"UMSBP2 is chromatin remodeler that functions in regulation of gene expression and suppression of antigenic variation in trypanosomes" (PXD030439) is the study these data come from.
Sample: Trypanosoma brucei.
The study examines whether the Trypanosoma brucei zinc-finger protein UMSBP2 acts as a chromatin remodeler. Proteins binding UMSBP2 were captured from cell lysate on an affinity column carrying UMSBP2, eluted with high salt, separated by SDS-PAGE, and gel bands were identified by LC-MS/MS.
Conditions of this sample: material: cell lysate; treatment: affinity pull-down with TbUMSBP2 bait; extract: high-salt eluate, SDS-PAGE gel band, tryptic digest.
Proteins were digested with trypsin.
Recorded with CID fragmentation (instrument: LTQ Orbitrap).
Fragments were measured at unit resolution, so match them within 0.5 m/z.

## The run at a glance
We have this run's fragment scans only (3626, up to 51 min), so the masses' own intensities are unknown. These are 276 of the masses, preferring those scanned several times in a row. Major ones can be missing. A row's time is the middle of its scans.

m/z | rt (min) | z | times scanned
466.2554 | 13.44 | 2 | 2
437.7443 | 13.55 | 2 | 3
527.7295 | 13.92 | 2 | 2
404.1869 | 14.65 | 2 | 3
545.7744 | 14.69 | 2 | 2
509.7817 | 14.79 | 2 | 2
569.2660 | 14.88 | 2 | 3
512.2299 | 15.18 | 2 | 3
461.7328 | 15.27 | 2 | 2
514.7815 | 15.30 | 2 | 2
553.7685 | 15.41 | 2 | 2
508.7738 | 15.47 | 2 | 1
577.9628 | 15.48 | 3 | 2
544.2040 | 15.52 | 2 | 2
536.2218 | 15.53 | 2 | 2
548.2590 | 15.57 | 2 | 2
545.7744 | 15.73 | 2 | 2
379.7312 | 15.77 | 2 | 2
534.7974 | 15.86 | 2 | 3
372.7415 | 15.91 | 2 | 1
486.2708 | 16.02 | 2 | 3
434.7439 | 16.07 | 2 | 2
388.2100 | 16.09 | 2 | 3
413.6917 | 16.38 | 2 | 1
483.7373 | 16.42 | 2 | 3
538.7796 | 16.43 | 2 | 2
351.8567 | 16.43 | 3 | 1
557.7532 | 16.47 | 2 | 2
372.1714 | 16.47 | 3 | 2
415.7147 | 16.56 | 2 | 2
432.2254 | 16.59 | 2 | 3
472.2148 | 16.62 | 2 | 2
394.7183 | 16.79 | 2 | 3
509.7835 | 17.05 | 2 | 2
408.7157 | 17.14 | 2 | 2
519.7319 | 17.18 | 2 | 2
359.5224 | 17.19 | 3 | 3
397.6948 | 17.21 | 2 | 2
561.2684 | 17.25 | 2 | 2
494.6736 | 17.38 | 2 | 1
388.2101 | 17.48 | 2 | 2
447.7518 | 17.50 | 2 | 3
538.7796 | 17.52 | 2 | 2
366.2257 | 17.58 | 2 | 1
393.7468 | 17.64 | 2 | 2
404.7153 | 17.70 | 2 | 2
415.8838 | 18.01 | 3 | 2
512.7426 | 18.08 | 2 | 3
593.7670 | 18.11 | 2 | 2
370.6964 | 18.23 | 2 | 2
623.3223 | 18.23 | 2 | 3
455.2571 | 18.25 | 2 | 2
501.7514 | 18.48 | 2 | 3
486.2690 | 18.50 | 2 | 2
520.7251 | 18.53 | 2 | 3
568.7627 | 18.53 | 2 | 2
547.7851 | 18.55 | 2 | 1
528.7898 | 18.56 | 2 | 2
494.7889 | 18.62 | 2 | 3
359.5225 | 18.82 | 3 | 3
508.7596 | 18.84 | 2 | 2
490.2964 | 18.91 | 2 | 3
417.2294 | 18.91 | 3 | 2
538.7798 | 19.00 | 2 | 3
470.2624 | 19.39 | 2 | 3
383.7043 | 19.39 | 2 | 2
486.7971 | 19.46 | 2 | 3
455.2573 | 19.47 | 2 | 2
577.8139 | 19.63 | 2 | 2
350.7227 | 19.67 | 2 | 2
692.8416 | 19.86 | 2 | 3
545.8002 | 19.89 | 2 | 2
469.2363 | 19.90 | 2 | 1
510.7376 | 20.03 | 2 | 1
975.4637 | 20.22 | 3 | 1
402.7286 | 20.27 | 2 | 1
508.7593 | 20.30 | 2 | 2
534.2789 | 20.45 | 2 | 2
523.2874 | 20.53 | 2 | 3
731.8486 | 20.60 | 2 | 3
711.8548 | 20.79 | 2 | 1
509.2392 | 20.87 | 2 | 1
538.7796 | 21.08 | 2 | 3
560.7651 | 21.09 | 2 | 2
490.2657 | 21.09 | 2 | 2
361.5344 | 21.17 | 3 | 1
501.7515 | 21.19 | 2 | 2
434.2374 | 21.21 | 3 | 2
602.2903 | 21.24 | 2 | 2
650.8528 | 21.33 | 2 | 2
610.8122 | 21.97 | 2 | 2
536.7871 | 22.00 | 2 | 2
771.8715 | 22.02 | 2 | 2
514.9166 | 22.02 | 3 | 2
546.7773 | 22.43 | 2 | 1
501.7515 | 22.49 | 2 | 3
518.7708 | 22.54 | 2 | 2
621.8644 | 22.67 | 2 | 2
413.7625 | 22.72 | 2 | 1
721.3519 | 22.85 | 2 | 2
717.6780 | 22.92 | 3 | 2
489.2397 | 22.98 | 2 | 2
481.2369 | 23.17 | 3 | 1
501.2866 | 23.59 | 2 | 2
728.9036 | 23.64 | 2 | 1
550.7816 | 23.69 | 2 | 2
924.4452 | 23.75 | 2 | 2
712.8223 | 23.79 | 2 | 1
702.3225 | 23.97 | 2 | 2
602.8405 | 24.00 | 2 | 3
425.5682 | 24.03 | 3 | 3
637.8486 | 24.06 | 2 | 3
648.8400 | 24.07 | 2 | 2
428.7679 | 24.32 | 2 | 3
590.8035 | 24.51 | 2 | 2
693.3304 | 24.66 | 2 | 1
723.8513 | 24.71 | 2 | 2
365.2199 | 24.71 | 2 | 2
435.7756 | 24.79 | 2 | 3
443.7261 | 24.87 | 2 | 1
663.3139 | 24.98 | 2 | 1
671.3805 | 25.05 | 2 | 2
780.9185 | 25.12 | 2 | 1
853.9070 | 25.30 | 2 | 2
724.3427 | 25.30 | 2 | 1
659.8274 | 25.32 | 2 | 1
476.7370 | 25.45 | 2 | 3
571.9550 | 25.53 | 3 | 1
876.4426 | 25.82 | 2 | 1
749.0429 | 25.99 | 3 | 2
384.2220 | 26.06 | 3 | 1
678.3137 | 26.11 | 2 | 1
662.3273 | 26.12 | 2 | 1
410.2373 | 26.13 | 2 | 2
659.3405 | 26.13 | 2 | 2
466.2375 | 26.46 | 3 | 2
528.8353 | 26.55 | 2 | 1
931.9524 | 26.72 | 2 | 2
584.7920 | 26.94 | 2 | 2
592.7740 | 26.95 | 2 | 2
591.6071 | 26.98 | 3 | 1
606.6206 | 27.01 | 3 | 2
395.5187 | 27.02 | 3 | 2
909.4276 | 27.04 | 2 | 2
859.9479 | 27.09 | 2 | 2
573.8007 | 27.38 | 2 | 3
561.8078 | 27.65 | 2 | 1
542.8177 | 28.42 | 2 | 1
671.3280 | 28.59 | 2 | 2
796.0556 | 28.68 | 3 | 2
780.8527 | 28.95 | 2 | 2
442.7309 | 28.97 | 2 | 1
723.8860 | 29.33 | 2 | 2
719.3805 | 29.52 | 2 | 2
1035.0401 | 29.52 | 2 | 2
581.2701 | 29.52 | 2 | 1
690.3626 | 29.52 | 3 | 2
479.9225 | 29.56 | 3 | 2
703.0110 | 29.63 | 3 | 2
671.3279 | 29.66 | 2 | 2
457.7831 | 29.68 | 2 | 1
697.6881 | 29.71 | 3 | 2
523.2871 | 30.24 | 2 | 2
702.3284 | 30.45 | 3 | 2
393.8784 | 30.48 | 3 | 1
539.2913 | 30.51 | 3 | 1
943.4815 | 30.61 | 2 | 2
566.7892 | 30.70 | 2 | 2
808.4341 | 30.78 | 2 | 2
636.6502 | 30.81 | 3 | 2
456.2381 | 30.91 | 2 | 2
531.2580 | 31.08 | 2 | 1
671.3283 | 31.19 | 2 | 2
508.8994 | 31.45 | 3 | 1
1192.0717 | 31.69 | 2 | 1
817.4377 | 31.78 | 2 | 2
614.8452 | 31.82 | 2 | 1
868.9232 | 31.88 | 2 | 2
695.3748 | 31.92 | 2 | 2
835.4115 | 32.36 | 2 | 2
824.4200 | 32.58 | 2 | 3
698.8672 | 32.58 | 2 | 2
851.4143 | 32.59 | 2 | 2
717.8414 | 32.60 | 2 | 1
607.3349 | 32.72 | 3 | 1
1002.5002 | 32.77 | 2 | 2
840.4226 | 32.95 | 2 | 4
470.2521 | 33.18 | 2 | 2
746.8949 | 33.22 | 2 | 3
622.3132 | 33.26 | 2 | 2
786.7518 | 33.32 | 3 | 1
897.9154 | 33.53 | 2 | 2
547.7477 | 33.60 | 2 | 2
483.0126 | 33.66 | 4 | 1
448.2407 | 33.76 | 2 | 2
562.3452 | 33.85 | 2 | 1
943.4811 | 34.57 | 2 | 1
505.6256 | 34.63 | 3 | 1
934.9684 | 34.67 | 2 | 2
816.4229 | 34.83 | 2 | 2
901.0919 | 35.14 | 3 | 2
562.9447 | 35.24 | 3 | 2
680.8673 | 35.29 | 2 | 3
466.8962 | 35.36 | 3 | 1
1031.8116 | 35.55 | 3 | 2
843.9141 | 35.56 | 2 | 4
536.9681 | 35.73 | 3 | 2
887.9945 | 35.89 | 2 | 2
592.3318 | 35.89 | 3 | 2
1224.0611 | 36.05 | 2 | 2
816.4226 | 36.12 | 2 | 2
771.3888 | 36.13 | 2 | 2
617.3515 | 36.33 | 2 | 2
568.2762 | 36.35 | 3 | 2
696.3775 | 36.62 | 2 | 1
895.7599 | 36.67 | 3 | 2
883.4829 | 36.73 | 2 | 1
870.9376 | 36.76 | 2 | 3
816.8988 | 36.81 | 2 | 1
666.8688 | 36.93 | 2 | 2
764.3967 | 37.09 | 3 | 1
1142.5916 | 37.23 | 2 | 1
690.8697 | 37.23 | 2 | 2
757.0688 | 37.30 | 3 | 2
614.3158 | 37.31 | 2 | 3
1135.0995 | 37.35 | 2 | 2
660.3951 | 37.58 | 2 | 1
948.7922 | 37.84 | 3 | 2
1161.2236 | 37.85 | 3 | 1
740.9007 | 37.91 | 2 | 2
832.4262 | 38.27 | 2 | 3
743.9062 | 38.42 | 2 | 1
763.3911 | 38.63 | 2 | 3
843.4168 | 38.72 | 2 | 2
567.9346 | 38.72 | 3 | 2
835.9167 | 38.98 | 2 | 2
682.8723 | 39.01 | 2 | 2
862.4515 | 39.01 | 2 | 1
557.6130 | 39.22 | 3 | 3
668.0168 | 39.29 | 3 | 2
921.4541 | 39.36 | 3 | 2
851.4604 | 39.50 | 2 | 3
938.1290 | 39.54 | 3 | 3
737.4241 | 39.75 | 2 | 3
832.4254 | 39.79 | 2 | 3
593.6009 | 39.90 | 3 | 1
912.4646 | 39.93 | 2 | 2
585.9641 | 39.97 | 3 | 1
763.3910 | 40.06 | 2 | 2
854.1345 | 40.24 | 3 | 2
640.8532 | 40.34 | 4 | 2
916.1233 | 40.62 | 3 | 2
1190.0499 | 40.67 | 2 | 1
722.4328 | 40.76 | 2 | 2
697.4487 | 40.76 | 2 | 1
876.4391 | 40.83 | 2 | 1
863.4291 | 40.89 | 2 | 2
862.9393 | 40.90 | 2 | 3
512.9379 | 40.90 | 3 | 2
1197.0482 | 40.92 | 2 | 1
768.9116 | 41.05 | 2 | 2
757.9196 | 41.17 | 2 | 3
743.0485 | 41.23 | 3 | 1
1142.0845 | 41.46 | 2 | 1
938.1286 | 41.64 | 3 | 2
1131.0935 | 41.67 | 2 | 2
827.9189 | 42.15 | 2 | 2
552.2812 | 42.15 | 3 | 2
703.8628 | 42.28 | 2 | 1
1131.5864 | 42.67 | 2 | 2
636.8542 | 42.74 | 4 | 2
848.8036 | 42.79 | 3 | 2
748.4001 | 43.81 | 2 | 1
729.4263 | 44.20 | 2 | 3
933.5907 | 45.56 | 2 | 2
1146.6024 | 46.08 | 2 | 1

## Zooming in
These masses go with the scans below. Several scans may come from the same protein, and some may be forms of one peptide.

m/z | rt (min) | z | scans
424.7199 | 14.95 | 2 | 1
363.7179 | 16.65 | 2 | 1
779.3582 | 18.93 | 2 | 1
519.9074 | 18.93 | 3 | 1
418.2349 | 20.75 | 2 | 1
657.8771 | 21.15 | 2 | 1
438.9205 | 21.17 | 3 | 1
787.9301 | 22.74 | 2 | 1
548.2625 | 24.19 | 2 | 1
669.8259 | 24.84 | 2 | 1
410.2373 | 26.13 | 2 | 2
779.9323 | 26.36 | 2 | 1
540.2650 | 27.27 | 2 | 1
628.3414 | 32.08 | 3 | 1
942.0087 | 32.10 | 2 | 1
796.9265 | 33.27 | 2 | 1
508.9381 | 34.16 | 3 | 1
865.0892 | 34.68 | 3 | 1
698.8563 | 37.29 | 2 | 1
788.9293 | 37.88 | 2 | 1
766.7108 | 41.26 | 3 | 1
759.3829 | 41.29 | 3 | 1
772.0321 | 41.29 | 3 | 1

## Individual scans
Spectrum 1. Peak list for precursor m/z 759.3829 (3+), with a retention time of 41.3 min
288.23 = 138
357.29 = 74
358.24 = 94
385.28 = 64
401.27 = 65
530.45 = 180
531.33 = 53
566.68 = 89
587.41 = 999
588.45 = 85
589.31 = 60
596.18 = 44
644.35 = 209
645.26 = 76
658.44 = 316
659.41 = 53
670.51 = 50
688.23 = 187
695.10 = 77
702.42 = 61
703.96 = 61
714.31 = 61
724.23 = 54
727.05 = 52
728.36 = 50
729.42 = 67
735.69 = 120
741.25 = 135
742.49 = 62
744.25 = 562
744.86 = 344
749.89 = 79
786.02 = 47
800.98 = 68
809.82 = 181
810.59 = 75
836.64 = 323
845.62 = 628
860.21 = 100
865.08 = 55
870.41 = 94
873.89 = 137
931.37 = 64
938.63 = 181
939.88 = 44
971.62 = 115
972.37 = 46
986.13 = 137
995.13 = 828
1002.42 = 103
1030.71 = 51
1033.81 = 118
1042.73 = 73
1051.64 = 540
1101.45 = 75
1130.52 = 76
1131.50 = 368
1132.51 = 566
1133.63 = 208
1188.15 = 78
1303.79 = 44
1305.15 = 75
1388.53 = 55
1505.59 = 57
Explained peaks: {"y(2)+ +LR": 288.23, "y(3)+ +L": 401.27, "y(4)+ +E": 530.45, "y(5)+ +G": 587.41, "y(6)+ +A": 658.44, "y(8)+ +VL": 870.41, "y(9)+ +T": 971.62, "b(6)+": 688.23, "b(8)+ +GD": 860.21, "b(14)++": 703.96, "b(15)+ +V": 1505.59, "b(16)++ +L": 809.82, "b(17)++ +A": 845.62, "b(18)++ +G": 873.89, "b(19)++ +E": 938.63, "b(20)++ +L": 995.13, "b(21)++ +L": 1051.64, "y(16)-H2O++": 786.02, "b(7)-NH3+": 728.36, "b(11)-H2O+": 1101.45, "b(13)-H2O++": 644.35, "b(14)-H2O+": 1388.53, "b(15)-H2O++": 744.25, "b(16)-H2O++": 800.98, "b(17)-H2O++": 836.64, "b(18)-H2O++": 865.08, "b(20)-H2O++": 986.13, "b(21)-H2O++": 1042.73, "y(4)+ 13C": 531.33, "y(5)+ 13C": 588.45, "y(6)+ 13C": 659.41}
Peptide candidates:
1. TQDDEVGDGTTSVTVLAGELLR (99%)

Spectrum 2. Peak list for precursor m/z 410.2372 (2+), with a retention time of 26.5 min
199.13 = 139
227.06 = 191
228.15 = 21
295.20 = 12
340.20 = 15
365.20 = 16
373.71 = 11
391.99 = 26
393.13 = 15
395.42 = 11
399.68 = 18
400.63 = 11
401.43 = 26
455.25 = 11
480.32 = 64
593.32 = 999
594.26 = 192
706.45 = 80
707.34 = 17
Explained peaks: {"y(3)+ +MSK": 365.20, "y(4)+ +D": 480.32, "y(5)+ +I": 593.32, "y(6)+ +L": 706.45, "b(2)+ +IL": 227.06, "a(2)+": 199.13, "p-H2O++": 401.43, "y(5)+ 13C": 594.26, "y(6)+ 13C": 707.34}
Peptide candidates:
1. ILIDMSK (99%)

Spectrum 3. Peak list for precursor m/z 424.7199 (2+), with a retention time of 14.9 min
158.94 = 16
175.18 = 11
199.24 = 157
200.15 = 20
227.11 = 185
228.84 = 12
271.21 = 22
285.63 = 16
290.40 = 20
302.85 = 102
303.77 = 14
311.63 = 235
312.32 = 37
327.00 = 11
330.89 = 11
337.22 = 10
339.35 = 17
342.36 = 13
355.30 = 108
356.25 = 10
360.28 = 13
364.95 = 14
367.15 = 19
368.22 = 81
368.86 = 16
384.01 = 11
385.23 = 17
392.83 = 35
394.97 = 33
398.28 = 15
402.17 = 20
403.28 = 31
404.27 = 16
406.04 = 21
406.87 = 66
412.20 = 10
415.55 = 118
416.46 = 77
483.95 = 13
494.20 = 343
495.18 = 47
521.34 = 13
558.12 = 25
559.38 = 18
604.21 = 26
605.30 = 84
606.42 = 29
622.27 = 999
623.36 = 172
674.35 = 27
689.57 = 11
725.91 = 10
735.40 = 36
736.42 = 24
Explained peaks: {"y(4)+": 494.20, "y(5)+ +Q": 622.27, "y(5)++": 311.63, "y(6)+ +L": 735.40, "y(6)++": 368.22, "b(2)+ +IL": 227.11, "b(3)+ +Q": 355.30, "b(6)+ +GM[Oxidation]D": 674.35, "y(5)-H2O+": 604.21, "y(5)-NH3+": 605.30, "y(5)-H2O++": 302.85, "a(2)+": 199.24, "p-H2O++": 415.55, "b(3)+ 13C": 356.25, "y(4)+ 13C": 495.18, "y(5)-NH3+ 13C": 606.42, "y(5)+ 13C": 623.36}
Peptide candidates:
1. ILQGM[Oxidation]DR (99%)

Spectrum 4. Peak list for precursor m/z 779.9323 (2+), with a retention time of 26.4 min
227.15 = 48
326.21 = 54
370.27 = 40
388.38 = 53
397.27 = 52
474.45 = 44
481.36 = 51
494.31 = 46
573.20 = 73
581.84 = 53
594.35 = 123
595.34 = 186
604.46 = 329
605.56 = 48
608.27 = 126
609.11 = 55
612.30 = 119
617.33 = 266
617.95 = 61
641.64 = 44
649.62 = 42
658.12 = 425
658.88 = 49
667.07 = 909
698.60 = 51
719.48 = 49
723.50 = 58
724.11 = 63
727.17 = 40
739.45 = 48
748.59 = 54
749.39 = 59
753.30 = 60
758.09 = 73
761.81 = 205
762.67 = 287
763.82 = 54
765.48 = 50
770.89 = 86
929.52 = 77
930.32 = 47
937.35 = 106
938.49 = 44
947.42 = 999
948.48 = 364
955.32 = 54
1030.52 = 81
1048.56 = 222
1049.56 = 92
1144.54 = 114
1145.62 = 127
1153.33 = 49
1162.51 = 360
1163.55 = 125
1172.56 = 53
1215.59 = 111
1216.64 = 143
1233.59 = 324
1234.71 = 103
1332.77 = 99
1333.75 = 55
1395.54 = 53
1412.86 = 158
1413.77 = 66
Explained peaks: {"y(3)+ +KIK": 388.38, "y(5)+ +TD": 604.46, "y(6)+ +D": 719.48, "y(8)+ +PM": 947.42, "y(8)++": 474.45, "y(9)+ +T": 1048.56, "y(10)+ +N": 1162.51, "y(10)++": 581.84, "y(11)+ +A": 1233.59, "y(11)++": 617.33, "y(12)+ +V": 1332.77, "y(12)++": 667.07, "y(13)++ +L": 723.50, "b(2)+ +IL": 227.15, "b(3)+ +V": 326.21, "b(4)+ +A": 397.27, "b(6)+ +NT": 612.30, "b(9)+ +PMD": 955.32, "b(13)+": 1412.86, "y(3)-H2O+": 370.27, "y(8)-H2O+": 929.52, "y(9)-H2O+": 1030.52, "y(10)-H2O+": 1144.54, "y(10)-NH3+": 1145.62, "y(11)-H2O+": 1215.59, "y(11)-NH3+": 1216.64, "y(11)-H2O++": 608.27, "y(12)-H2O++": 658.12, "b(5)-NH3+": 494.31, "b(6)-H2O+": 594.35, "b(6)-NH3+": 595.34, "b(9)-H2O+": 937.35, "p-H2O++": 770.89, "y(5)+ 13C": 605.56, "y(8)-H2O+ 13C": 930.32, "y(8)+ 13C": 948.48, "y(9)+ 13C": 1049.56, "y(10)+ 13C": 1163.55, "y(11)+ 13C": 1234.71, "y(12)+ 13C": 1333.75, "b(13)+ 13C": 1413.77}
Peptide candidates:
1. ILVANTPMDTDKIK (99%)

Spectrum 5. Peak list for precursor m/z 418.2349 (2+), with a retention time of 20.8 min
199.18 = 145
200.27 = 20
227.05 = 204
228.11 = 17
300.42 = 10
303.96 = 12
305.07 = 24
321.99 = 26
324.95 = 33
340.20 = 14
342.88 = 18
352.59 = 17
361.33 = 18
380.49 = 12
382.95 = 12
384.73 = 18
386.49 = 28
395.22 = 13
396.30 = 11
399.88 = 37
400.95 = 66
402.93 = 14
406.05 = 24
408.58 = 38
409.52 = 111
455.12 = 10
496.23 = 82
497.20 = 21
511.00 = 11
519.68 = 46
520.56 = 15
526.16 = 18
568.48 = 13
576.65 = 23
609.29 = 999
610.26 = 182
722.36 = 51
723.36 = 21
Against scan 2, this peptide measures about 16.00 Da heavier. Recurring here: that scan's b(2)+. Shifted by that mass: scan 2's y(4)+ to 496.23, y(5)+ to 609.29, y(6)+ to 722.36.
Explained peaks: {"y(4)+": 496.23, "y(5)+ +I": 609.29, "y(5)++": 305.07, "y(6)+ +L": 722.36, "b(2)+ +IL": 227.05, "a(2)+": 199.18, "p-H2O++": 409.52, "y(4)+ 13C": 497.20, "y(5)+ 13C": 610.26, "y(6)+ 13C": 723.36}
Peptide candidates:
1. ILIDM[Oxidation]SK (98%)

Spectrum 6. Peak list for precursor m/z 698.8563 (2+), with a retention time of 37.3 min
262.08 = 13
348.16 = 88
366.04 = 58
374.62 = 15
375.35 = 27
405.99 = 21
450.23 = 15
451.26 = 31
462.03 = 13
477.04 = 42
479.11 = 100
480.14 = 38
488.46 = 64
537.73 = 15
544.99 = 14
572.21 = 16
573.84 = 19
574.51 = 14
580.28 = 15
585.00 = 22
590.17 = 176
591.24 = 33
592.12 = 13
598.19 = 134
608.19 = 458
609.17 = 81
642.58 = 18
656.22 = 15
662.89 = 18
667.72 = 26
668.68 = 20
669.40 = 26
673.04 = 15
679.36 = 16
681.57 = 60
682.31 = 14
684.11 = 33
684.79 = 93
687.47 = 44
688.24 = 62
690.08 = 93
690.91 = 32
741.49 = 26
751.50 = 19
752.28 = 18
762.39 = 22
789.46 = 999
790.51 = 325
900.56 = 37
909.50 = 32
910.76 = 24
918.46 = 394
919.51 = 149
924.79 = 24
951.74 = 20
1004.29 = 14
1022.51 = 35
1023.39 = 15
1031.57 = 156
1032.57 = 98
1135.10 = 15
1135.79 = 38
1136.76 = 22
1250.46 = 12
Explained peaks: {"y(3)+ +LDK": 375.35, "y(4)+ +L": 488.46, "y(7)+ +PGF": 789.46, "y(8)+ +E": 918.46, "y(9)+ +L": 1031.57, "y(10)++ +Y": 598.19, "b(3)+ +DSY": 366.04, "b(4)+ +L": 479.11, "b(5)+ +E": 608.19, "b(7)+ +PG": 762.39, "b(8)+ +F": 909.50, "b(9)+ +L": 1022.51, "b(10)+ +L": 1135.79, "y(8)-H2O+": 900.56, "b(3)-H2O+": 348.16, "b(5)-H2O+": 590.17, "b(6)-H2O+": 687.47, "a(4)+": 451.26, "p-H2O++": 690.08, "b(4)+ 13C": 480.14, "b(5)-H2O+ 13C": 591.24, "b(5)+ 13C": 609.17, "y(7)+ 13C": 790.51, "y(8)+ 13C": 919.51, "b(9)+ 13C": 1023.39, "y(9)+ 13C": 1032.57, "b(10)+ 13C": 1136.76}
Peptide candidates:
1. DSYLEPGFLLDK (99%)

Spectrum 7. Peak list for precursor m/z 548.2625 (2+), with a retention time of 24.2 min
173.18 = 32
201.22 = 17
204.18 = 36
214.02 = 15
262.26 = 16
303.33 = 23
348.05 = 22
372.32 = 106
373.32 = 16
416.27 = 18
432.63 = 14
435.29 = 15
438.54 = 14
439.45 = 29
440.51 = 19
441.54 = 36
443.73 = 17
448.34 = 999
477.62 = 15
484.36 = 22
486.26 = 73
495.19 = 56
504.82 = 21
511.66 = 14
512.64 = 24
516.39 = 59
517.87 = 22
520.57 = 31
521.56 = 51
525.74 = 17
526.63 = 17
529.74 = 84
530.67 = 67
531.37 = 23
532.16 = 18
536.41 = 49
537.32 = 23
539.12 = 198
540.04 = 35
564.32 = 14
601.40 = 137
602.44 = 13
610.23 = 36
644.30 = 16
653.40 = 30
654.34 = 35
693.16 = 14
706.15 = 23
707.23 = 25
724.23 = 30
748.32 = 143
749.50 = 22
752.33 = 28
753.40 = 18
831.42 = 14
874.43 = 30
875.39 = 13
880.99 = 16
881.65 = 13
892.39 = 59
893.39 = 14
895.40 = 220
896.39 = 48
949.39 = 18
Explained peaks: {"y(2)+ +GK": 204.18, "y(4)+ +PA": 372.32, "y(5)+ +N": 486.26, "y(6)+ +D": 601.40, "y(7)+ +M[Oxidation]": 748.32, "y(8)+ +F": 895.40, "y(8)++": 448.34, "y(9)++ +L": 504.82, "b(3)+ +SLF": 348.05, "b(4)+ +M[Oxidation]": 495.19, "b(5)+ +D": 610.23, "b(6)+ +N": 724.23, "b(8)+ +PA": 892.39, "b(6)-NH3+": 707.23, "b(8)-H2O+": 874.43, "a(2)+": 173.18, "p-H2O++": 539.12, "y(4)+ 13C": 373.32, "y(6)+ 13C": 602.44, "y(7)+ 13C": 749.50, "b(8)+ 13C": 893.39, "y(8)+ 13C": 896.39}
Peptide candidates:
1. SLFM[Oxidation]DNPAGK (99%)

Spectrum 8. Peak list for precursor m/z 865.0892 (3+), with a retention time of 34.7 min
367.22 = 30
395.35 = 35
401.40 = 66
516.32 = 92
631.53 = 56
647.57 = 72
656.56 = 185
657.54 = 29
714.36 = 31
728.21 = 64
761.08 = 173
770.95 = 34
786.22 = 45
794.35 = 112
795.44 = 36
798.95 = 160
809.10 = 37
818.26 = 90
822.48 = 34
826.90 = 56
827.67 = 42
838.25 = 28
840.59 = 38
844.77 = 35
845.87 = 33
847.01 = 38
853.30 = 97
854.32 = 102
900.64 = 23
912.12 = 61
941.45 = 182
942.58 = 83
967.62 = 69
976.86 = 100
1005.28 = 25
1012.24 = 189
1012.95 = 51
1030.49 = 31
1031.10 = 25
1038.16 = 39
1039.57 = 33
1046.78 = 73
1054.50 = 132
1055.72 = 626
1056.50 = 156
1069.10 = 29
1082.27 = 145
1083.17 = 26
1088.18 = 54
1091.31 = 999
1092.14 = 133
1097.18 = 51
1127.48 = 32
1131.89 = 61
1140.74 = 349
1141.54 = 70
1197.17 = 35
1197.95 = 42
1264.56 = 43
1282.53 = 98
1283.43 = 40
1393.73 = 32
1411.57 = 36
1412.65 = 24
Explained peaks: {"y(3)+ +LIR": 401.40, "y(4)+ +D": 516.32, "y(6)+ +YD": 794.35, "y(7)+ +F": 941.45, "y(8)+ +L": 1054.50, "y(10)++ +EK": 656.56, "y(14)++": 854.32, "y(15)++ +D": 912.12, "y(16)++ +E": 976.86, "y(17)++ +A": 1012.24, "y(18)++ +S": 1055.72, "y(19)++ +A": 1091.31, "y(20)++ +V": 1140.74, "y(21)++ +L": 1197.17, "b(13)+": 1282.53, "b(14)+ +E": 1411.57, "b(16)++ +KL": 826.90, "b(17)++ +F": 900.64, "b(19)++ +YD": 1039.57, "b(20)++ +D": 1097.18, "y(19)-H2O++": 1082.27, "b(13)-H2O+": 1264.56, "b(19)-H2O++": 1030.49, "y(20)+++ or b(15)-H2O++": 761.08, "b(16)-H2O++ or b(16)-NH3++": 818.26, "y(6)+ 13C": 795.44, "y(7)+ 13C": 942.58, "b(13)+ 13C": 1283.43, "b(14)+ 13C": 1412.65}
Peptide candidates:
1. EALVASAEDHGSDEKLFYDDLIR (99%)

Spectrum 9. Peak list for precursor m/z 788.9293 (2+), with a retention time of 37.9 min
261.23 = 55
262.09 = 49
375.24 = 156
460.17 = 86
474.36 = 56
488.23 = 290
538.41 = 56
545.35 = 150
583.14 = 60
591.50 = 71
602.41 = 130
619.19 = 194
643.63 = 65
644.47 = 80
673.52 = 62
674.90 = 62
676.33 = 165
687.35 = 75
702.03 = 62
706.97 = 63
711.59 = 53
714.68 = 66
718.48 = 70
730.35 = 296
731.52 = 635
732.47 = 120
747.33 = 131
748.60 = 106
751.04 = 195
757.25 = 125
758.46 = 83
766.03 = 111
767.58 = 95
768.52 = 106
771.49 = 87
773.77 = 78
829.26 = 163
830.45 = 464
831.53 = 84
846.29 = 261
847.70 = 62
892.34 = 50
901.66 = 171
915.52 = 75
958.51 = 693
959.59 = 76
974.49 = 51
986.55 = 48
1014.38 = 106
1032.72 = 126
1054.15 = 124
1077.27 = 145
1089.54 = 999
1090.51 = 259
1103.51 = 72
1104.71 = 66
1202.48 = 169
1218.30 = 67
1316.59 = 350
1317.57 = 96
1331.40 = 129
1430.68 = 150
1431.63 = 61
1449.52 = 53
Explained peaks: {"y(4)+": 474.36, "y(5)+ +A": 545.35, "y(6)+ +V": 644.47, "y(7)+ +S": 731.52, "y(8)+ +V": 830.45, "y(9)+ +A": 901.66, "y(10)+ +G": 958.51, "y(11)+ +M": 1089.54, "y(12)+ +I": 1202.48, "y(13)+ +N": 1316.59, "b(2)+ +LM[Oxidation]": 261.23, "b(3)+ +N": 375.24, "b(4)+ +I": 488.23, "b(5)+ +M": 619.19, "b(6)+ +G": 676.33, "b(7)+ +A": 747.33, "b(8)+ +V": 846.29, "b(10)+ +SV": 1032.72, "b(11)+ +A": 1103.51, "b(13)+ +DI": 1331.40, "b(14)+ +V": 1430.68, "b(7)-NH3+": 730.35, "b(8)-NH3+": 829.26, "b(9)-H2O+": 915.52, "b(10)-H2O+": 1014.38, "a(4)+": 460.17, "y(7)+ 13C": 732.47, "y(8)+ 13C": 831.53, "y(10)+ 13C": 959.59, "y(11)+ 13C": 1090.51, "y(13)+ 13C": 1317.57, "b(14)+ 13C": 1431.63}
Peptide candidates:
1. LM[Oxidation]NIMGAVSVADIVK (99%)

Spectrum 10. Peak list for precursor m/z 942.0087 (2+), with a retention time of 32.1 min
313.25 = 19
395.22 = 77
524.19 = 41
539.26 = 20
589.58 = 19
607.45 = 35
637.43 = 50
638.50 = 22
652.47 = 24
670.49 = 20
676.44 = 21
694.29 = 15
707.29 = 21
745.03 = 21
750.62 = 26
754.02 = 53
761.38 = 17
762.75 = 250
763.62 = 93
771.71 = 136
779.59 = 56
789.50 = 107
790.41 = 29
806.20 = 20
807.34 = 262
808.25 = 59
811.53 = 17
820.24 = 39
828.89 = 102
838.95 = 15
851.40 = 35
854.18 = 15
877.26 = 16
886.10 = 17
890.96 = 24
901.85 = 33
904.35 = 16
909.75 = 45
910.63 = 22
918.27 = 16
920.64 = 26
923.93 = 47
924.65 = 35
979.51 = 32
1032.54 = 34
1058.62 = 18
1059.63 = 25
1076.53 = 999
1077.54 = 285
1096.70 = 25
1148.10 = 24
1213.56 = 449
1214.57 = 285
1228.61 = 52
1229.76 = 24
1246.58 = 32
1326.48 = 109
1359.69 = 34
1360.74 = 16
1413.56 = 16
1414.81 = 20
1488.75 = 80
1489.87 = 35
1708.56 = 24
Explained peaks: {"y(3)+ +GYR": 395.22, "y(4)+ +E": 524.19, "y(5)+ +I": 637.43, "y(7)+ +TI": 851.40, "y(8)+ +Q": 979.51, "y(9)+ +P": 1076.53, "y(10)+ +H": 1213.56, "y(10)++": 607.45, "y(11)+ +I": 1326.48, "y(12)++ +S": 707.29, "y(13)++ +Q": 771.71, "y(14)++ +D": 828.89, "b(6)+": 670.49, "b(7)+ +H": 807.34, "b(8)+ +P": 904.35, "b(9)+ +Q": 1032.54, "b(11)+ +TI": 1246.58, "b(12)+ +I": 1359.69, "b(13)+ +E": 1488.75, "y(9)-NH3+": 1059.63, "b(5)-H2O+": 539.26, "b(7)-H2O+": 789.50, "b(11)-H2O+": 1228.61, "y(13)-H2O++ or y(13)-NH3++": 762.75, "y(5)+ 13C": 638.50, "b(7)+ 13C": 808.25, "y(9)+ 13C": 1077.54, "y(10)+ 13C": 1214.57, "b(11)-H2O+ 13C": 1229.76, "b(12)+ 13C": 1360.74, "b(13)+ 13C": 1489.87}
Peptide candidates:
1. LLDQSIHPQTIIEGYR (99%)

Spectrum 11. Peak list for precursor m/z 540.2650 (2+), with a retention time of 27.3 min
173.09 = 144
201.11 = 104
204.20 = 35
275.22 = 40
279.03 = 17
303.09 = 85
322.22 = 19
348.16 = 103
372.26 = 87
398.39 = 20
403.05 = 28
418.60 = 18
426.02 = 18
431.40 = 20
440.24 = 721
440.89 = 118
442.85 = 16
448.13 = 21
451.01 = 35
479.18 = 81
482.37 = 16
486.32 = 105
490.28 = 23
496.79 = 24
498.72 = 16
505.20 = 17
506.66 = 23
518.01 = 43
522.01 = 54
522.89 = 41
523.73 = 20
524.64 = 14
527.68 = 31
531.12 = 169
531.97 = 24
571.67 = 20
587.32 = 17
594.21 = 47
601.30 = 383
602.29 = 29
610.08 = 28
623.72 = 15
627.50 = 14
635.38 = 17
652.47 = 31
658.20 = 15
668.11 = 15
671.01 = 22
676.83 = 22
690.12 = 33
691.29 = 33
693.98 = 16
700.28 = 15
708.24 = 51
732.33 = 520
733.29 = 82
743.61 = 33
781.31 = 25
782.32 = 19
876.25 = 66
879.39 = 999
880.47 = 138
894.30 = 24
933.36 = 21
Against scan 7, this peptide measures about 16.00 Da lighter. Recurring here: scan 7's b(3)+, y(2)+, y(4)+, y(5)+ and y(6)+. Shifted by that mass: scan 7's b(4)+ to 479.18, b(5)+ to 594.21, b(6)+ to 708.24, b(8)+ to 876.25, y(7)+ to 732.33.
Explained peaks: {"y(2)+ +GK": 204.20, "y(3)+ +A": 275.22, "y(4)+ +P": 372.26, "y(5)+ +N": 486.32, "y(6)+ +D": 601.30, "y(7)+ +M": 732.33, "y(8)+ +F": 879.39, "y(8)++": 440.24, "y(9)++ +L": 496.79, "b(2)+ +SL": 201.11, "b(3)+ +F": 348.16, "b(4)+ +M": 479.18, "b(5)+ +D": 594.21, "b(6)+ +N": 708.24, "b(8)+ +PA": 876.25, "b(9)+ +G": 933.36, "a(2)+": 173.09, "p-H2O++": 531.12, "y(6)+ 13C": 602.29, "y(7)+ 13C": 733.29, "y(8)+ 13C": 880.47}
Peptide candidates:
1. SLFMDNPAGK (99%)

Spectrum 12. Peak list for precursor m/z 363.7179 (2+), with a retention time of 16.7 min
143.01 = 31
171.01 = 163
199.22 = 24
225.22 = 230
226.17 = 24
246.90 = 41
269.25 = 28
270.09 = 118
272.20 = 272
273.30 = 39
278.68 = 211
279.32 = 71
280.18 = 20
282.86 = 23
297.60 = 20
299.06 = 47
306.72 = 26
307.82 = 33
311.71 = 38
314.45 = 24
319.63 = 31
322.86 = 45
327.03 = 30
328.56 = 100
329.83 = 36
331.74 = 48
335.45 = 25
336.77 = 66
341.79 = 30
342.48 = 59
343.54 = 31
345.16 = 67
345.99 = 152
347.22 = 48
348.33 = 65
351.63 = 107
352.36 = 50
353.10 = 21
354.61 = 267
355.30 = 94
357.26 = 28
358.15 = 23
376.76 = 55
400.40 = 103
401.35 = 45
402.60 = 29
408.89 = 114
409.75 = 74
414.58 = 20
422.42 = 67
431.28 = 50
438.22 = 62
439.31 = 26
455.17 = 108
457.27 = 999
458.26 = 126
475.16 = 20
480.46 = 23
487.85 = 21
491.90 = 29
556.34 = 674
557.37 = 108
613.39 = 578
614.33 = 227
Explained peaks: {"y(2)+ +PR": 272.20, "y(3)+ +Q": 400.40, "y(4)+ +G": 457.27, "y(5)+ +V": 556.34, "y(5)++": 278.68, "y(6)+ +G": 613.39, "b(2)+ +IG": 171.01, "b(3)+ +V": 270.09, "b(5)+ +GQ": 455.17, "b(5)-NH3+": 438.22, "p-H2O++": 354.61, "y(4)+ 13C": 458.26, "y(5)+ 13C": 557.37, "y(6)+ 13C": 614.33}
Peptide candidates:
1. IGVGQPR (98%)

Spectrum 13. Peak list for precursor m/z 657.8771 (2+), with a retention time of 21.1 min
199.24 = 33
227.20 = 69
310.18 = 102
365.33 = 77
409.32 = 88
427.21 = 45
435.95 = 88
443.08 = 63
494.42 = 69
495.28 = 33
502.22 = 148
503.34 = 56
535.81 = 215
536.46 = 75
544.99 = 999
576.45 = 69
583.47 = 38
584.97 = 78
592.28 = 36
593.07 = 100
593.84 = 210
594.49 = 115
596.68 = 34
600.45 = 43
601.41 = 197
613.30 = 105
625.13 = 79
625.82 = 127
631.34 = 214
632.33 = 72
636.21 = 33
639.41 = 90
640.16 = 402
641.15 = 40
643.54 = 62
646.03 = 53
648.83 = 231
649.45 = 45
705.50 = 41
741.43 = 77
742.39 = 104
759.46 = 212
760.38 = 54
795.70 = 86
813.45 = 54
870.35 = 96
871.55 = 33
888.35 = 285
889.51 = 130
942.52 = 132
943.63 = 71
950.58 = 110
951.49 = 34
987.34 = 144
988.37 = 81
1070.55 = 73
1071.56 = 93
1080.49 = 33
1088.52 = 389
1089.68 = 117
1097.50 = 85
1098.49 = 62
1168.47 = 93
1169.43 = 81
Explained peaks: {"y(3)+ +FAK": 365.33, "y(4)+ +H": 502.22, "y(5)+ +E": 631.34, "y(6)+ +K": 759.46, "y(7)+ +E": 888.35, "y(8)+ +V": 987.34, "y(8)++": 494.42, "y(9)+ +T": 1088.52, "y(9)++": 544.99, "y(10)++ +I": 601.41, "b(2)+ +II": 227.20, "b(4)+ +TV": 427.21, "b(7)+ +EKE": 813.45, "b(8)+ +H": 950.58, "b(9)+ +F": 1097.50, "b(10)+ +A": 1168.47, "y(5)-H2O+": 613.30, "y(6)-H2O+": 741.43, "y(6)-NH3+": 742.39, "y(7)-H2O+": 870.35, "y(9)-H2O+": 1070.55, "y(9)-NH3+": 1071.56, "b(3)-H2O+": 310.18, "b(4)-H2O+": 409.32, "b(9)-NH3+": 1080.49, "a(2)+": 199.24, "p-H2O++": 648.83, "y(4)+ 13C": 503.34, "y(5)+ 13C": 632.33, "y(6)+ 13C": 760.38, "y(7)+ 13C": 889.51, "b(8)+ 13C": 951.49, "y(8)+ 13C": 988.37, "y(9)+ 13C": 1089.68, "b(9)+ 13C": 1098.49, "b(10)+ 13C": 1169.43}
Peptide candidates:
1. IITVEKEHFAK (99%)

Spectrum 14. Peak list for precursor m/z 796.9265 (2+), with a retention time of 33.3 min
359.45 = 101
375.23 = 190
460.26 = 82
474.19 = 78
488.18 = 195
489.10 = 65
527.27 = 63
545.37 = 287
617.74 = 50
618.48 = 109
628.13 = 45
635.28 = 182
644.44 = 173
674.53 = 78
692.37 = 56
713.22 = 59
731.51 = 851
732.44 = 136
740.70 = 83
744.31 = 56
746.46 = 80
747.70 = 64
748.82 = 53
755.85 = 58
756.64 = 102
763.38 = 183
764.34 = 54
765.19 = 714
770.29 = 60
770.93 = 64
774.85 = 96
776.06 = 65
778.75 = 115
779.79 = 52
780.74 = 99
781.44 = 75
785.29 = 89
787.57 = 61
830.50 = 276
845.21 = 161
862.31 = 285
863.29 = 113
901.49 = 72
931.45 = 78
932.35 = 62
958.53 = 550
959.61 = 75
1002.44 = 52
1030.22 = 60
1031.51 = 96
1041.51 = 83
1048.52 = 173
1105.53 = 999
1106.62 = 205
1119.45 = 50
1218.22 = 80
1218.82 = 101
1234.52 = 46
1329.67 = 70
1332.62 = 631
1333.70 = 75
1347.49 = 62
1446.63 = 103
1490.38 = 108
Against scan 9, the neutral mass is about 15.99 Da heavier. Shared peaks include that scan's b(4)+, y(4)+, y(5)+, y(6)+, y(7)+, y(8)+, y(9)+ and y(10)+. Moved by the same mass: that scan's b(5)+ to 635.28, b(6)+ to 692.37, b(7)+ to 763.38, b(8)+ to 862.31, b(10)+ to 1048.52.
Explained peaks: {"y(3)+ +IVK": 359.45, "y(4)+ +D": 474.19, "y(5)+ +A": 545.37, "y(6)+ +V": 644.44, "y(7)+ +S": 731.51, "y(8)+ +V": 830.50, "y(9)+ +A": 901.49, "y(10)+ +G": 958.53, "y(11)+ +M[Oxidation]": 1105.53, "y(12)+ +I": 1218.82, "y(13)+ +N": 1332.62, "y(14)++ +M[Oxidation]": 740.70, "b(3)+ +LM[Oxidation]N": 375.23, "b(4)+ +I": 488.18, "b(5)+ +M[Oxidation]": 635.28, "b(6)+ +G": 692.37, "b(7)+ +A": 763.38, "b(8)+ +V": 862.31, "b(10)+ +SV": 1048.52, "b(11)+ +A": 1119.45, "b(12)+ +D": 1234.52, "b(13)+ +I": 1347.49, "b(14)+ +V": 1446.63, "y(5)-H2O+": 527.27, "b(7)-NH3+": 746.46, "b(9)-H2O+": 931.45, "b(10)-NH3+": 1031.51, "b(13)-H2O+": 1329.67, "a(4)+": 460.26, "b(4)+ 13C": 489.10, "y(7)+ 13C": 732.44, "b(7)+ 13C": 764.34, "b(8)+ 13C": 863.29, "y(10)+ 13C": 959.61, "y(11)+ 13C": 1106.62, "y(13)+ 13C": 1333.70}
Peptide candidates:
1. LM[Oxidation]NIM[Oxidation]GAVSVADIVK (99%)

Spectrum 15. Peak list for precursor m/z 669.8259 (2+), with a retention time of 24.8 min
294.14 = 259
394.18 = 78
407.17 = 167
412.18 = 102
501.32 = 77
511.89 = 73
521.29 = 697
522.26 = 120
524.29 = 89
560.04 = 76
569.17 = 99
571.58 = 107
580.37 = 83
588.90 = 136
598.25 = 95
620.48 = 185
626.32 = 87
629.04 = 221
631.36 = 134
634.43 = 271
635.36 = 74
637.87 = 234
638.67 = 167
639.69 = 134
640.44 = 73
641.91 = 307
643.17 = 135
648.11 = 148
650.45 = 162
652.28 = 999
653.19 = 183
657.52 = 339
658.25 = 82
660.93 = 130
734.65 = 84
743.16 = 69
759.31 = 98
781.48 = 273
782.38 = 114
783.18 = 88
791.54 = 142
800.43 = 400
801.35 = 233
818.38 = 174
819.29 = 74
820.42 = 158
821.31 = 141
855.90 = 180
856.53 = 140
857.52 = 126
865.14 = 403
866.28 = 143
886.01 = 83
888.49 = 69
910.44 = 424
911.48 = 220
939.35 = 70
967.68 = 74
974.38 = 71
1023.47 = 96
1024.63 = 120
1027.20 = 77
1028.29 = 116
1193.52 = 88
Explained peaks: {"y(2)+ +M[Oxidation]K": 294.14, "y(3)+ +I": 407.17, "y(4)+ +N": 521.29, "y(5)+ +I": 634.43, "y(6)+ +M[Oxidation]": 781.48, "y(7)+ +E": 910.44, "y(8)+ +L": 1023.47, "b(8)+": 818.38, "b(5)-NH3+": 412.18, "b(8)-H2O+": 800.43, "p-H2O++": 660.93, "y(4)+ 13C": 522.26, "y(5)+ 13C": 635.36, "y(6)+ 13C": 782.38, "b(8)+ 13C": 819.29, "y(7)+ 13C": 911.48}
Peptide candidates:
1. GSGNLEM[Oxidation]INIM[Oxidation]K (99%)

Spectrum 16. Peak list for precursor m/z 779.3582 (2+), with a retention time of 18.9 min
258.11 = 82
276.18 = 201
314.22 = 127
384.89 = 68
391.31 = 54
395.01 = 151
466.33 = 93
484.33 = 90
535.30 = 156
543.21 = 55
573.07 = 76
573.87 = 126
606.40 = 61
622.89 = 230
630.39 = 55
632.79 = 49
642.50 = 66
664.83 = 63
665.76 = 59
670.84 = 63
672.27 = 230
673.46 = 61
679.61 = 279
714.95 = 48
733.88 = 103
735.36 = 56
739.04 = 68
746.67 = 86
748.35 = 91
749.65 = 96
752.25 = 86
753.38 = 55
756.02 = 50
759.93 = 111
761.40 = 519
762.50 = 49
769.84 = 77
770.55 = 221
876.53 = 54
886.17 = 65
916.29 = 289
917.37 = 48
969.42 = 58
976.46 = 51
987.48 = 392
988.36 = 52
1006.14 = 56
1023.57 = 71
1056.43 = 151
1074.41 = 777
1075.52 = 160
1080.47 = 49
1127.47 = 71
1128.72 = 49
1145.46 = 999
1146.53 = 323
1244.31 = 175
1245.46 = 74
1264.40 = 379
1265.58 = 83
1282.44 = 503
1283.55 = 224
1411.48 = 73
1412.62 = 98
Against scan 8, the neutral mass is about 1035.54 Da lighter. Recurring here: scan 8's b(13)+ and b(14)+. Moved by the same mass, divided by the ion's charge: scan 8's y(20)++ to 622.89 (y(12)++ here), y(21)++ to 679.61 (y(13)++ here).
Explained peaks: {"y(2)+ +EK": 276.18, "y(3)+ +D": 391.31, "y(5)+ +GS": 535.30, "y(6)+ +H": 672.27, "y(8)+ +ED": 916.29, "y(9)+ +A": 987.48, "y(10)+ +S": 1074.41, "y(11)+ +A": 1145.46, "y(12)+ +V": 1244.31, "y(12)++": 622.89, "y(13)++ +L": 679.61, "y(14)++ +A": 714.95, "b(3)+ +EAL": 314.22, "b(5)+ +VA": 484.33, "b(7)+ +SA": 642.50, "b(10)+ +EDH": 1023.57, "b(11)+ +G": 1080.47, "b(13)+ +SD": 1282.44, "b(14)+ +E": 1411.48, "y(2)-H2O+": 258.11, "y(9)-H2O+": 969.42, "y(10)-H2O+": 1056.43, "y(11)-H2O+": 1127.47, "b(5)-H2O+": 466.33, "b(13)-H2O+": 1264.40, "a(6)+": 543.21, "p-H2O++": 770.55, "y(6)+ 13C": 673.46, "y(8)+ 13C": 917.37, "y(9)+ 13C": 988.36, "y(10)+ 13C": 1075.52, "y(11)+ 13C": 1146.53, "y(12)+ 13C": 1245.46, "b(13)-H2O+ 13C": 1265.58, "b(13)+ 13C": 1283.55}
Peptide candidates:
1. EALVASAEDHGSDEK (99%)

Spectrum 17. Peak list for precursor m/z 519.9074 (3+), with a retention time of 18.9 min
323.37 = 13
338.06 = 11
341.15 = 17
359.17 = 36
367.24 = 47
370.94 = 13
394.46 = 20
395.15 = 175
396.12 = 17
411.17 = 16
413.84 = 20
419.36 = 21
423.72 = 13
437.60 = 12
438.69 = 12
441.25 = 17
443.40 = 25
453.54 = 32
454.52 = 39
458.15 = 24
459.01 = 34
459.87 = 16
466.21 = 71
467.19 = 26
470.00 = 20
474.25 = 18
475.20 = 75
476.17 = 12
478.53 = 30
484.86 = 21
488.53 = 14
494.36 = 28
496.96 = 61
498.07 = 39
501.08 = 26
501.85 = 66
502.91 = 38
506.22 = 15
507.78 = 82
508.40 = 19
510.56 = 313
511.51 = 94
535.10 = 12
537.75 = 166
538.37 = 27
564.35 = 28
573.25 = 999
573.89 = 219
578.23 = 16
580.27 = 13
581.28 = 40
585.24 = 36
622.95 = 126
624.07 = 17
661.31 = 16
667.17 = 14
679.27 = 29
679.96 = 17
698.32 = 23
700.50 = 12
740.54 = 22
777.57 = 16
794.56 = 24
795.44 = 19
Against scan 8, the neutral mass is about 1035.55 Da lighter. Moved by the same mass, divided by the ion's charge: scan 8's y(17)++ to 494.36 (y(9)++ here), y(18)++ to 537.75 (y(10)++ here), y(19)++ to 573.25 (y(11)++ here), y(20)++ to 622.95 (y(12)++ here), y(21)++ to 679.27 (y(13)++ here).
Explained peaks: {"y(9)++": 494.36, "y(10)++ +S": 537.75, "y(11)++ +A": 573.25, "y(12)++ +V": 622.95, "y(13)++ +L": 679.27, "b(4)-H2O+": 395.15, "b(4)-H2O+ 13C": 396.12}
Peptide candidates:
1. EALVASAEDHGSDEK (99%)

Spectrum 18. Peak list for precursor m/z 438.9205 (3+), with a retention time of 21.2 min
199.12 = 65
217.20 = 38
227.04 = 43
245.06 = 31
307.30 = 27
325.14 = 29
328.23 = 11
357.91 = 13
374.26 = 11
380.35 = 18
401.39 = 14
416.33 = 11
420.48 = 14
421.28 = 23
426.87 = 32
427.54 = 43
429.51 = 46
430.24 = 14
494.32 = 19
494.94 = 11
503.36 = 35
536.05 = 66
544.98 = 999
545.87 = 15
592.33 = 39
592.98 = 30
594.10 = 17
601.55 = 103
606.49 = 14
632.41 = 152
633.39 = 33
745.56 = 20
Same neutral mass as scan 13, at another charge and at about the same time. Shared peaks include that scan's b(2)+, y(9)++ and y(10)++.
Explained peaks: {"y(9)++": 544.98, "y(10)++ +I": 601.55, "b(2)+ +II": 227.04, "y(10)-H2O++": 592.33, "a(2)+": 199.12}
Peptide candidates:
1. IITVEKEHFAK (98%)

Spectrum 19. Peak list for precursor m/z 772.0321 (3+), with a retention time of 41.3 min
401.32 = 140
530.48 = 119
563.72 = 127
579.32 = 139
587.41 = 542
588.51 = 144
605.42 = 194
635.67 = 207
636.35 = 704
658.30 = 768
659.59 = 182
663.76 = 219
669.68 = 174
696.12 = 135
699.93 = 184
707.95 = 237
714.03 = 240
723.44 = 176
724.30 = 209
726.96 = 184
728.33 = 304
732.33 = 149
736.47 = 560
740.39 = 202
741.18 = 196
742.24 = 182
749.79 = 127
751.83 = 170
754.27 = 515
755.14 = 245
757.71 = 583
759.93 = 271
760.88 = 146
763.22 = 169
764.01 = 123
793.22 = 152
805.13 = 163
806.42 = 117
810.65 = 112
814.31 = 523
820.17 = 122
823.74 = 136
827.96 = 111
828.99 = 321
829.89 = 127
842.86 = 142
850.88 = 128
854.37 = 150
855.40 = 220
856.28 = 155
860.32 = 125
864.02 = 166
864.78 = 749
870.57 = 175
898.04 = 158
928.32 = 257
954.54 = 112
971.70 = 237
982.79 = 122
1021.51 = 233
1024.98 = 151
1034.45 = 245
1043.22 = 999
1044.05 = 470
Compared with scan 1, the neutral mass is about 37.95 Da heavier. Recurring here: that scan's y(3)+, y(4)+, y(5)+, y(6)+, y(8)+ and y(9)+. Shifted by that mass, divided by the ion's charge: that scan's b(16)++ to 828.99, b(17)++ to 864.78.
Explained peaks: {"y(3)+ +LLR": 401.32, "y(4)+ +E": 530.48, "y(5)+ +G": 587.41, "y(6)+ +A": 658.30, "y(8)+ +VL": 870.57, "y(9)+ +T": 971.70, "y(16)++": 814.31, "y(18)++ +EV": 928.32, "y(20)++ +DD": 1043.22, "b(16)++": 828.99, "b(17)++ +A": 864.78, "b(7)-NH3+": 728.33, "b(11)++ or y(11)++": 579.32, "y(5)+ 13C": 588.51}
Peptide candidates:
1. TQDDEVGDGTTSVTVLAGELLR with a calcium ion in place of two protons (+37.947 Da) (unlocalised) (90%)

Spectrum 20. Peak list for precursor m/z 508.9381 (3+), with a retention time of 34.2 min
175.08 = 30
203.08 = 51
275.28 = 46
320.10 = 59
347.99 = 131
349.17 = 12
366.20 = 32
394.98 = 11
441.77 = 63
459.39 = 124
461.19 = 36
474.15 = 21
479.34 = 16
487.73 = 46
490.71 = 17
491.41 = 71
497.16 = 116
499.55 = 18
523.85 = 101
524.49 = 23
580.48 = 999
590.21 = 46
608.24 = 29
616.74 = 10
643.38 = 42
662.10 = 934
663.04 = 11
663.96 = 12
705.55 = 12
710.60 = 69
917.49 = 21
Against scan 6, this peptide measures about 128.09 Da heavier. Recurring here: scan 6's b(3)+, b(4)+ and b(5)+. Moved by the same mass, divided by the ion's charge: scan 6's y(7)+ to 917.49 (y(8)+ here), y(10)++ to 662.10 (y(11)++ here).
Explained peaks: {"y(2)+ +KK": 275.28, "y(8)+": 917.49, "y(8)++": 459.39, "y(9)++ +E": 523.85, "y(10)++ +L": 580.48, "y(11)++ +Y": 662.10, "y(11)+++": 441.77, "b(2)+ +DS": 203.08, "b(3)+ +Y": 366.20, "b(4)+ +L": 479.34, "b(5)+ +E": 608.24, "b(4)-H2O+": 461.19, "b(5)-H2O+": 590.21, "a(2)+": 175.08}
Peptide candidates:
1. DSYLEPGFLLDKK (99%)

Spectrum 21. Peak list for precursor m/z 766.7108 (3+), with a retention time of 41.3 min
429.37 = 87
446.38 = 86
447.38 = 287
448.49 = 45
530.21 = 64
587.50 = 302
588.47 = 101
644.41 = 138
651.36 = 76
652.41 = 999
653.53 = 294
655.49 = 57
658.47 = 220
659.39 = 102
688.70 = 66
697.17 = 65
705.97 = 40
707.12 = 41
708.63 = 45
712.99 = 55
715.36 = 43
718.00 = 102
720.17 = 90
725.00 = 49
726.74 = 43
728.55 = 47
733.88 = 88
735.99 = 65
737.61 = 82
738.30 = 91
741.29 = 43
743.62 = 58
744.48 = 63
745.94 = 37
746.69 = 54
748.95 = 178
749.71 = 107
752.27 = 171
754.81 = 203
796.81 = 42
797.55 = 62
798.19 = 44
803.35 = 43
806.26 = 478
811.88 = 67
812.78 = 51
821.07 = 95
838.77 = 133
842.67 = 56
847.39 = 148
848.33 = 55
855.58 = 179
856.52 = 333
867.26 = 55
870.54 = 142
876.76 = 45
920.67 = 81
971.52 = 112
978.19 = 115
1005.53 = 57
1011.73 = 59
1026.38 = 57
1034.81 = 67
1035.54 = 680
Explained peaks: {"y(4)+": 530.21, "y(5)+ +G": 587.50, "y(6)+ +A": 658.47, "y(8)+ +VL": 870.54, "y(9)+ +T": 971.52, "y(16)++": 806.26, "y(17)++ +V": 855.58, "b(16)++": 821.07, "b(17)++ +A": 856.52, "y(5)+ 13C": 588.47, "y(6)+ 13C": 659.39}
Peptide candidates:
1. TQDDEVGDGTTSVTVLAGELLR with a sodium ion in place of a proton (+21.982 Da); the site is not settled (40%)

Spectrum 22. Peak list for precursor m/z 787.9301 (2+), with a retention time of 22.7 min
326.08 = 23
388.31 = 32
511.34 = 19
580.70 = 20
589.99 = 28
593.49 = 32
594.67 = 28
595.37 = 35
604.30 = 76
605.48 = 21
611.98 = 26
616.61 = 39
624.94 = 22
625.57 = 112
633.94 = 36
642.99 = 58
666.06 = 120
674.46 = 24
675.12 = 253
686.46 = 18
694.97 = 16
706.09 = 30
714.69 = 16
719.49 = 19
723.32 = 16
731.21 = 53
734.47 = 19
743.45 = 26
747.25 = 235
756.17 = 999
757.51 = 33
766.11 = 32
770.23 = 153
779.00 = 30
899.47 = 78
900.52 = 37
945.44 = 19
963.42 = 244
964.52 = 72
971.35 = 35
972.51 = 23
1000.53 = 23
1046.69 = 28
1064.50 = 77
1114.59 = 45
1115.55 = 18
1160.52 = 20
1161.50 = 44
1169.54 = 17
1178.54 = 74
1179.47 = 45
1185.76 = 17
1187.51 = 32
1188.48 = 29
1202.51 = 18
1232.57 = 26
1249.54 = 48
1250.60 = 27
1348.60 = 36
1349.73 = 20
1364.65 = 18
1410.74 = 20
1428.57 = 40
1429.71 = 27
Compared with scan 4, the neutral mass is about 16.00 Da heavier. Recurring here: that scan's b(3)+, y(3)+ and y(5)+. Shifted by that mass: scan 4's b(9)+ to 971.35, b(13)+ to 1428.57, y(8)+ to 963.42, y(9)+ to 1064.50, y(10)+ to 1178.54.
Explained peaks: {"y(3)+ +KIK": 388.31, "y(5)+ +TD": 604.30, "y(8)+ +PM[Oxidation]D": 963.42, "y(9)+ +T": 1064.50, "y(10)+ +N": 1178.54, "y(11)+ +A": 1249.54, "y(11)++": 625.57, "y(12)+ +V": 1348.60, "y(12)++": 675.12, "b(3)+ +ILV": 326.08, "b(9)+": 971.35, "b(11)+ +TD": 1187.51, "b(13)+ +KI": 1428.57, "y(8)-H2O+": 945.44, "y(10)-H2O+": 1160.52, "y(10)-NH3+": 1161.50, "y(11)-NH3+": 1232.57, "y(12)-H2O++": 666.06, "b(6)-NH3+": 595.37, "b(13)-H2O+": 1410.74, "p-H2O++": 779.00, "y(5)+ 13C": 605.48, "y(8)+ 13C": 964.52, "b(9)+ 13C": 972.51, "y(10)+ 13C": 1179.47, "b(11)+ 13C": 1188.48, "y(11)+ 13C": 1250.60, "y(12)+ 13C": 1349.73, "b(13)+ 13C": 1429.71}
Peptide candidates:
1. ILVANTPM[Oxidation]DTDKIK (99%)

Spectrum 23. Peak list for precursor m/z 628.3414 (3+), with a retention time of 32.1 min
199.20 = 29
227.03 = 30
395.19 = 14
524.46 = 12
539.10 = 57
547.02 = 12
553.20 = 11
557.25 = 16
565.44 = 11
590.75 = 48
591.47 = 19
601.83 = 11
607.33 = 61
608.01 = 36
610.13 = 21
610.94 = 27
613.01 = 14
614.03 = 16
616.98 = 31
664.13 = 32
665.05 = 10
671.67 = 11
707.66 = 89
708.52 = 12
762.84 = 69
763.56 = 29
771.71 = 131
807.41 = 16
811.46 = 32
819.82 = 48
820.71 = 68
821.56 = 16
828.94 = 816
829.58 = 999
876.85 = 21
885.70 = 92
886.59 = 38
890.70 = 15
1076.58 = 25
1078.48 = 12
Same neutral mass as scan 10, in a different charge state and at about the same time. Recurring here: that scan's y(9)+, y(10)++, y(12)++, y(13)++ and y(14)++.
Explained peaks: {"y(9)+": 1076.58, "y(10)++ +H": 607.33, "y(11)++ +I": 664.13, "y(12)++ +S": 707.66, "y(13)++ +Q": 771.71, "y(14)++ +D": 828.94, "y(15)++ +L": 885.70, "y(15)+++": 590.75, "b(2)+ +LL": 227.03, "y(14)-H2O++": 819.82, "a(2)+": 199.20}
Peptide candidates:
1. LLDQSIHPQTIIEGYR (99%)

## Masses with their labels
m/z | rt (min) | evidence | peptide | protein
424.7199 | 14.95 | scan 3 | ILQGM[Oxidation]DR | CCT-beta (Q386W9)
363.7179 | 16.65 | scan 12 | IGVGQPR | CCT-beta (Q386W9)
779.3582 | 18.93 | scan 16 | EALVASAEDHGSDEK | CCT-beta (Q386W9)
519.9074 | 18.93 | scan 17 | EALVASAEDHGSDEK | CCT-beta (Q386W9)
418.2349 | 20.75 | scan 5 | ILIDM[Oxidation]SK | CCT-beta (Q386W9)
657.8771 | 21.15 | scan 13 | IITVEKEHFAK | CCT-beta (Q386W9)
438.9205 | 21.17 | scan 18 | IITVEKEHFAK | CCT-beta (Q386W9)
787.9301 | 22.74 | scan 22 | ILVANTPM[Oxidation]DTDKIK | CCT-beta (Q386W9)
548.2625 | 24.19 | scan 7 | SLFM[Oxidation]DNPAGK | CCT-beta (Q386W9)
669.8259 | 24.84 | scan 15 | GSGNLEM[Oxidation]INIM[Oxidation]K | CCT-beta (Q386W9)
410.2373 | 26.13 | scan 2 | ILIDMSK | CCT-beta (Q386W9)
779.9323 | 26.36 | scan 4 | ILVANTPMDTDKIK | CCT-beta (Q386W9)
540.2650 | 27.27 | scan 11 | SLFMDNPAGK | CCT-beta (Q386W9)
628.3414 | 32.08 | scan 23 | LLDQSIHPQTIIEGYR | CCT-beta (Q386W9)
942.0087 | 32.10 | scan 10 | LLDQSIHPQTIIEGYR | CCT-beta (Q386W9)
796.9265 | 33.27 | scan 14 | LM[Oxidation]NIM[Oxidation]GAVSVADIVK | CCT-beta (Q386W9)
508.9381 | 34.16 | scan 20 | DSYLEPGFLLDKK | CCT-beta (Q386W9)
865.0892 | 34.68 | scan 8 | EALVASAEDHGSDEKLFYDDLIR | CCT-beta (Q386W9)
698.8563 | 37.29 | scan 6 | DSYLEPGFLLDK | CCT-beta (Q386W9)
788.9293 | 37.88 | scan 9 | LM[Oxidation]NIMGAVSVADIVK | CCT-beta (Q386W9)
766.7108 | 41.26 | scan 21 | TQDDEVGDGTTSVTVLAGELLR and a sodium ion in place of a proton (+21.982 Da), position not fixed by the fragments (only a guess) | CCT-beta (Q386W9), if the peptide is right
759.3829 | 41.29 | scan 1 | TQDDEVGDGTTSVTVLAGELLR | CCT-beta (Q386W9)
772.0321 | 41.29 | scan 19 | TQDDEVGDGTTSVTVLAGELLR with a calcium ion in place of two protons (+37.947 Da); the site is not settled | CCT-beta (Q386W9)

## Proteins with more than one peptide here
- Scans 1, 2, 3, 4, 5, 6, 7, 8, 9, 10, 11, 12, 13, 14, 15, 16, 17, 18, 19, 20, 22 and 23: 14 peptides of CCT-beta (Tb11.42.0003, Q386W9). These scans cover residues 25-39, 50-56, 72-110, 115-130, 138-160, 170-180, 191-202, 210-229 and 236-249 of its 529 residues. Scan 21 may belong here too.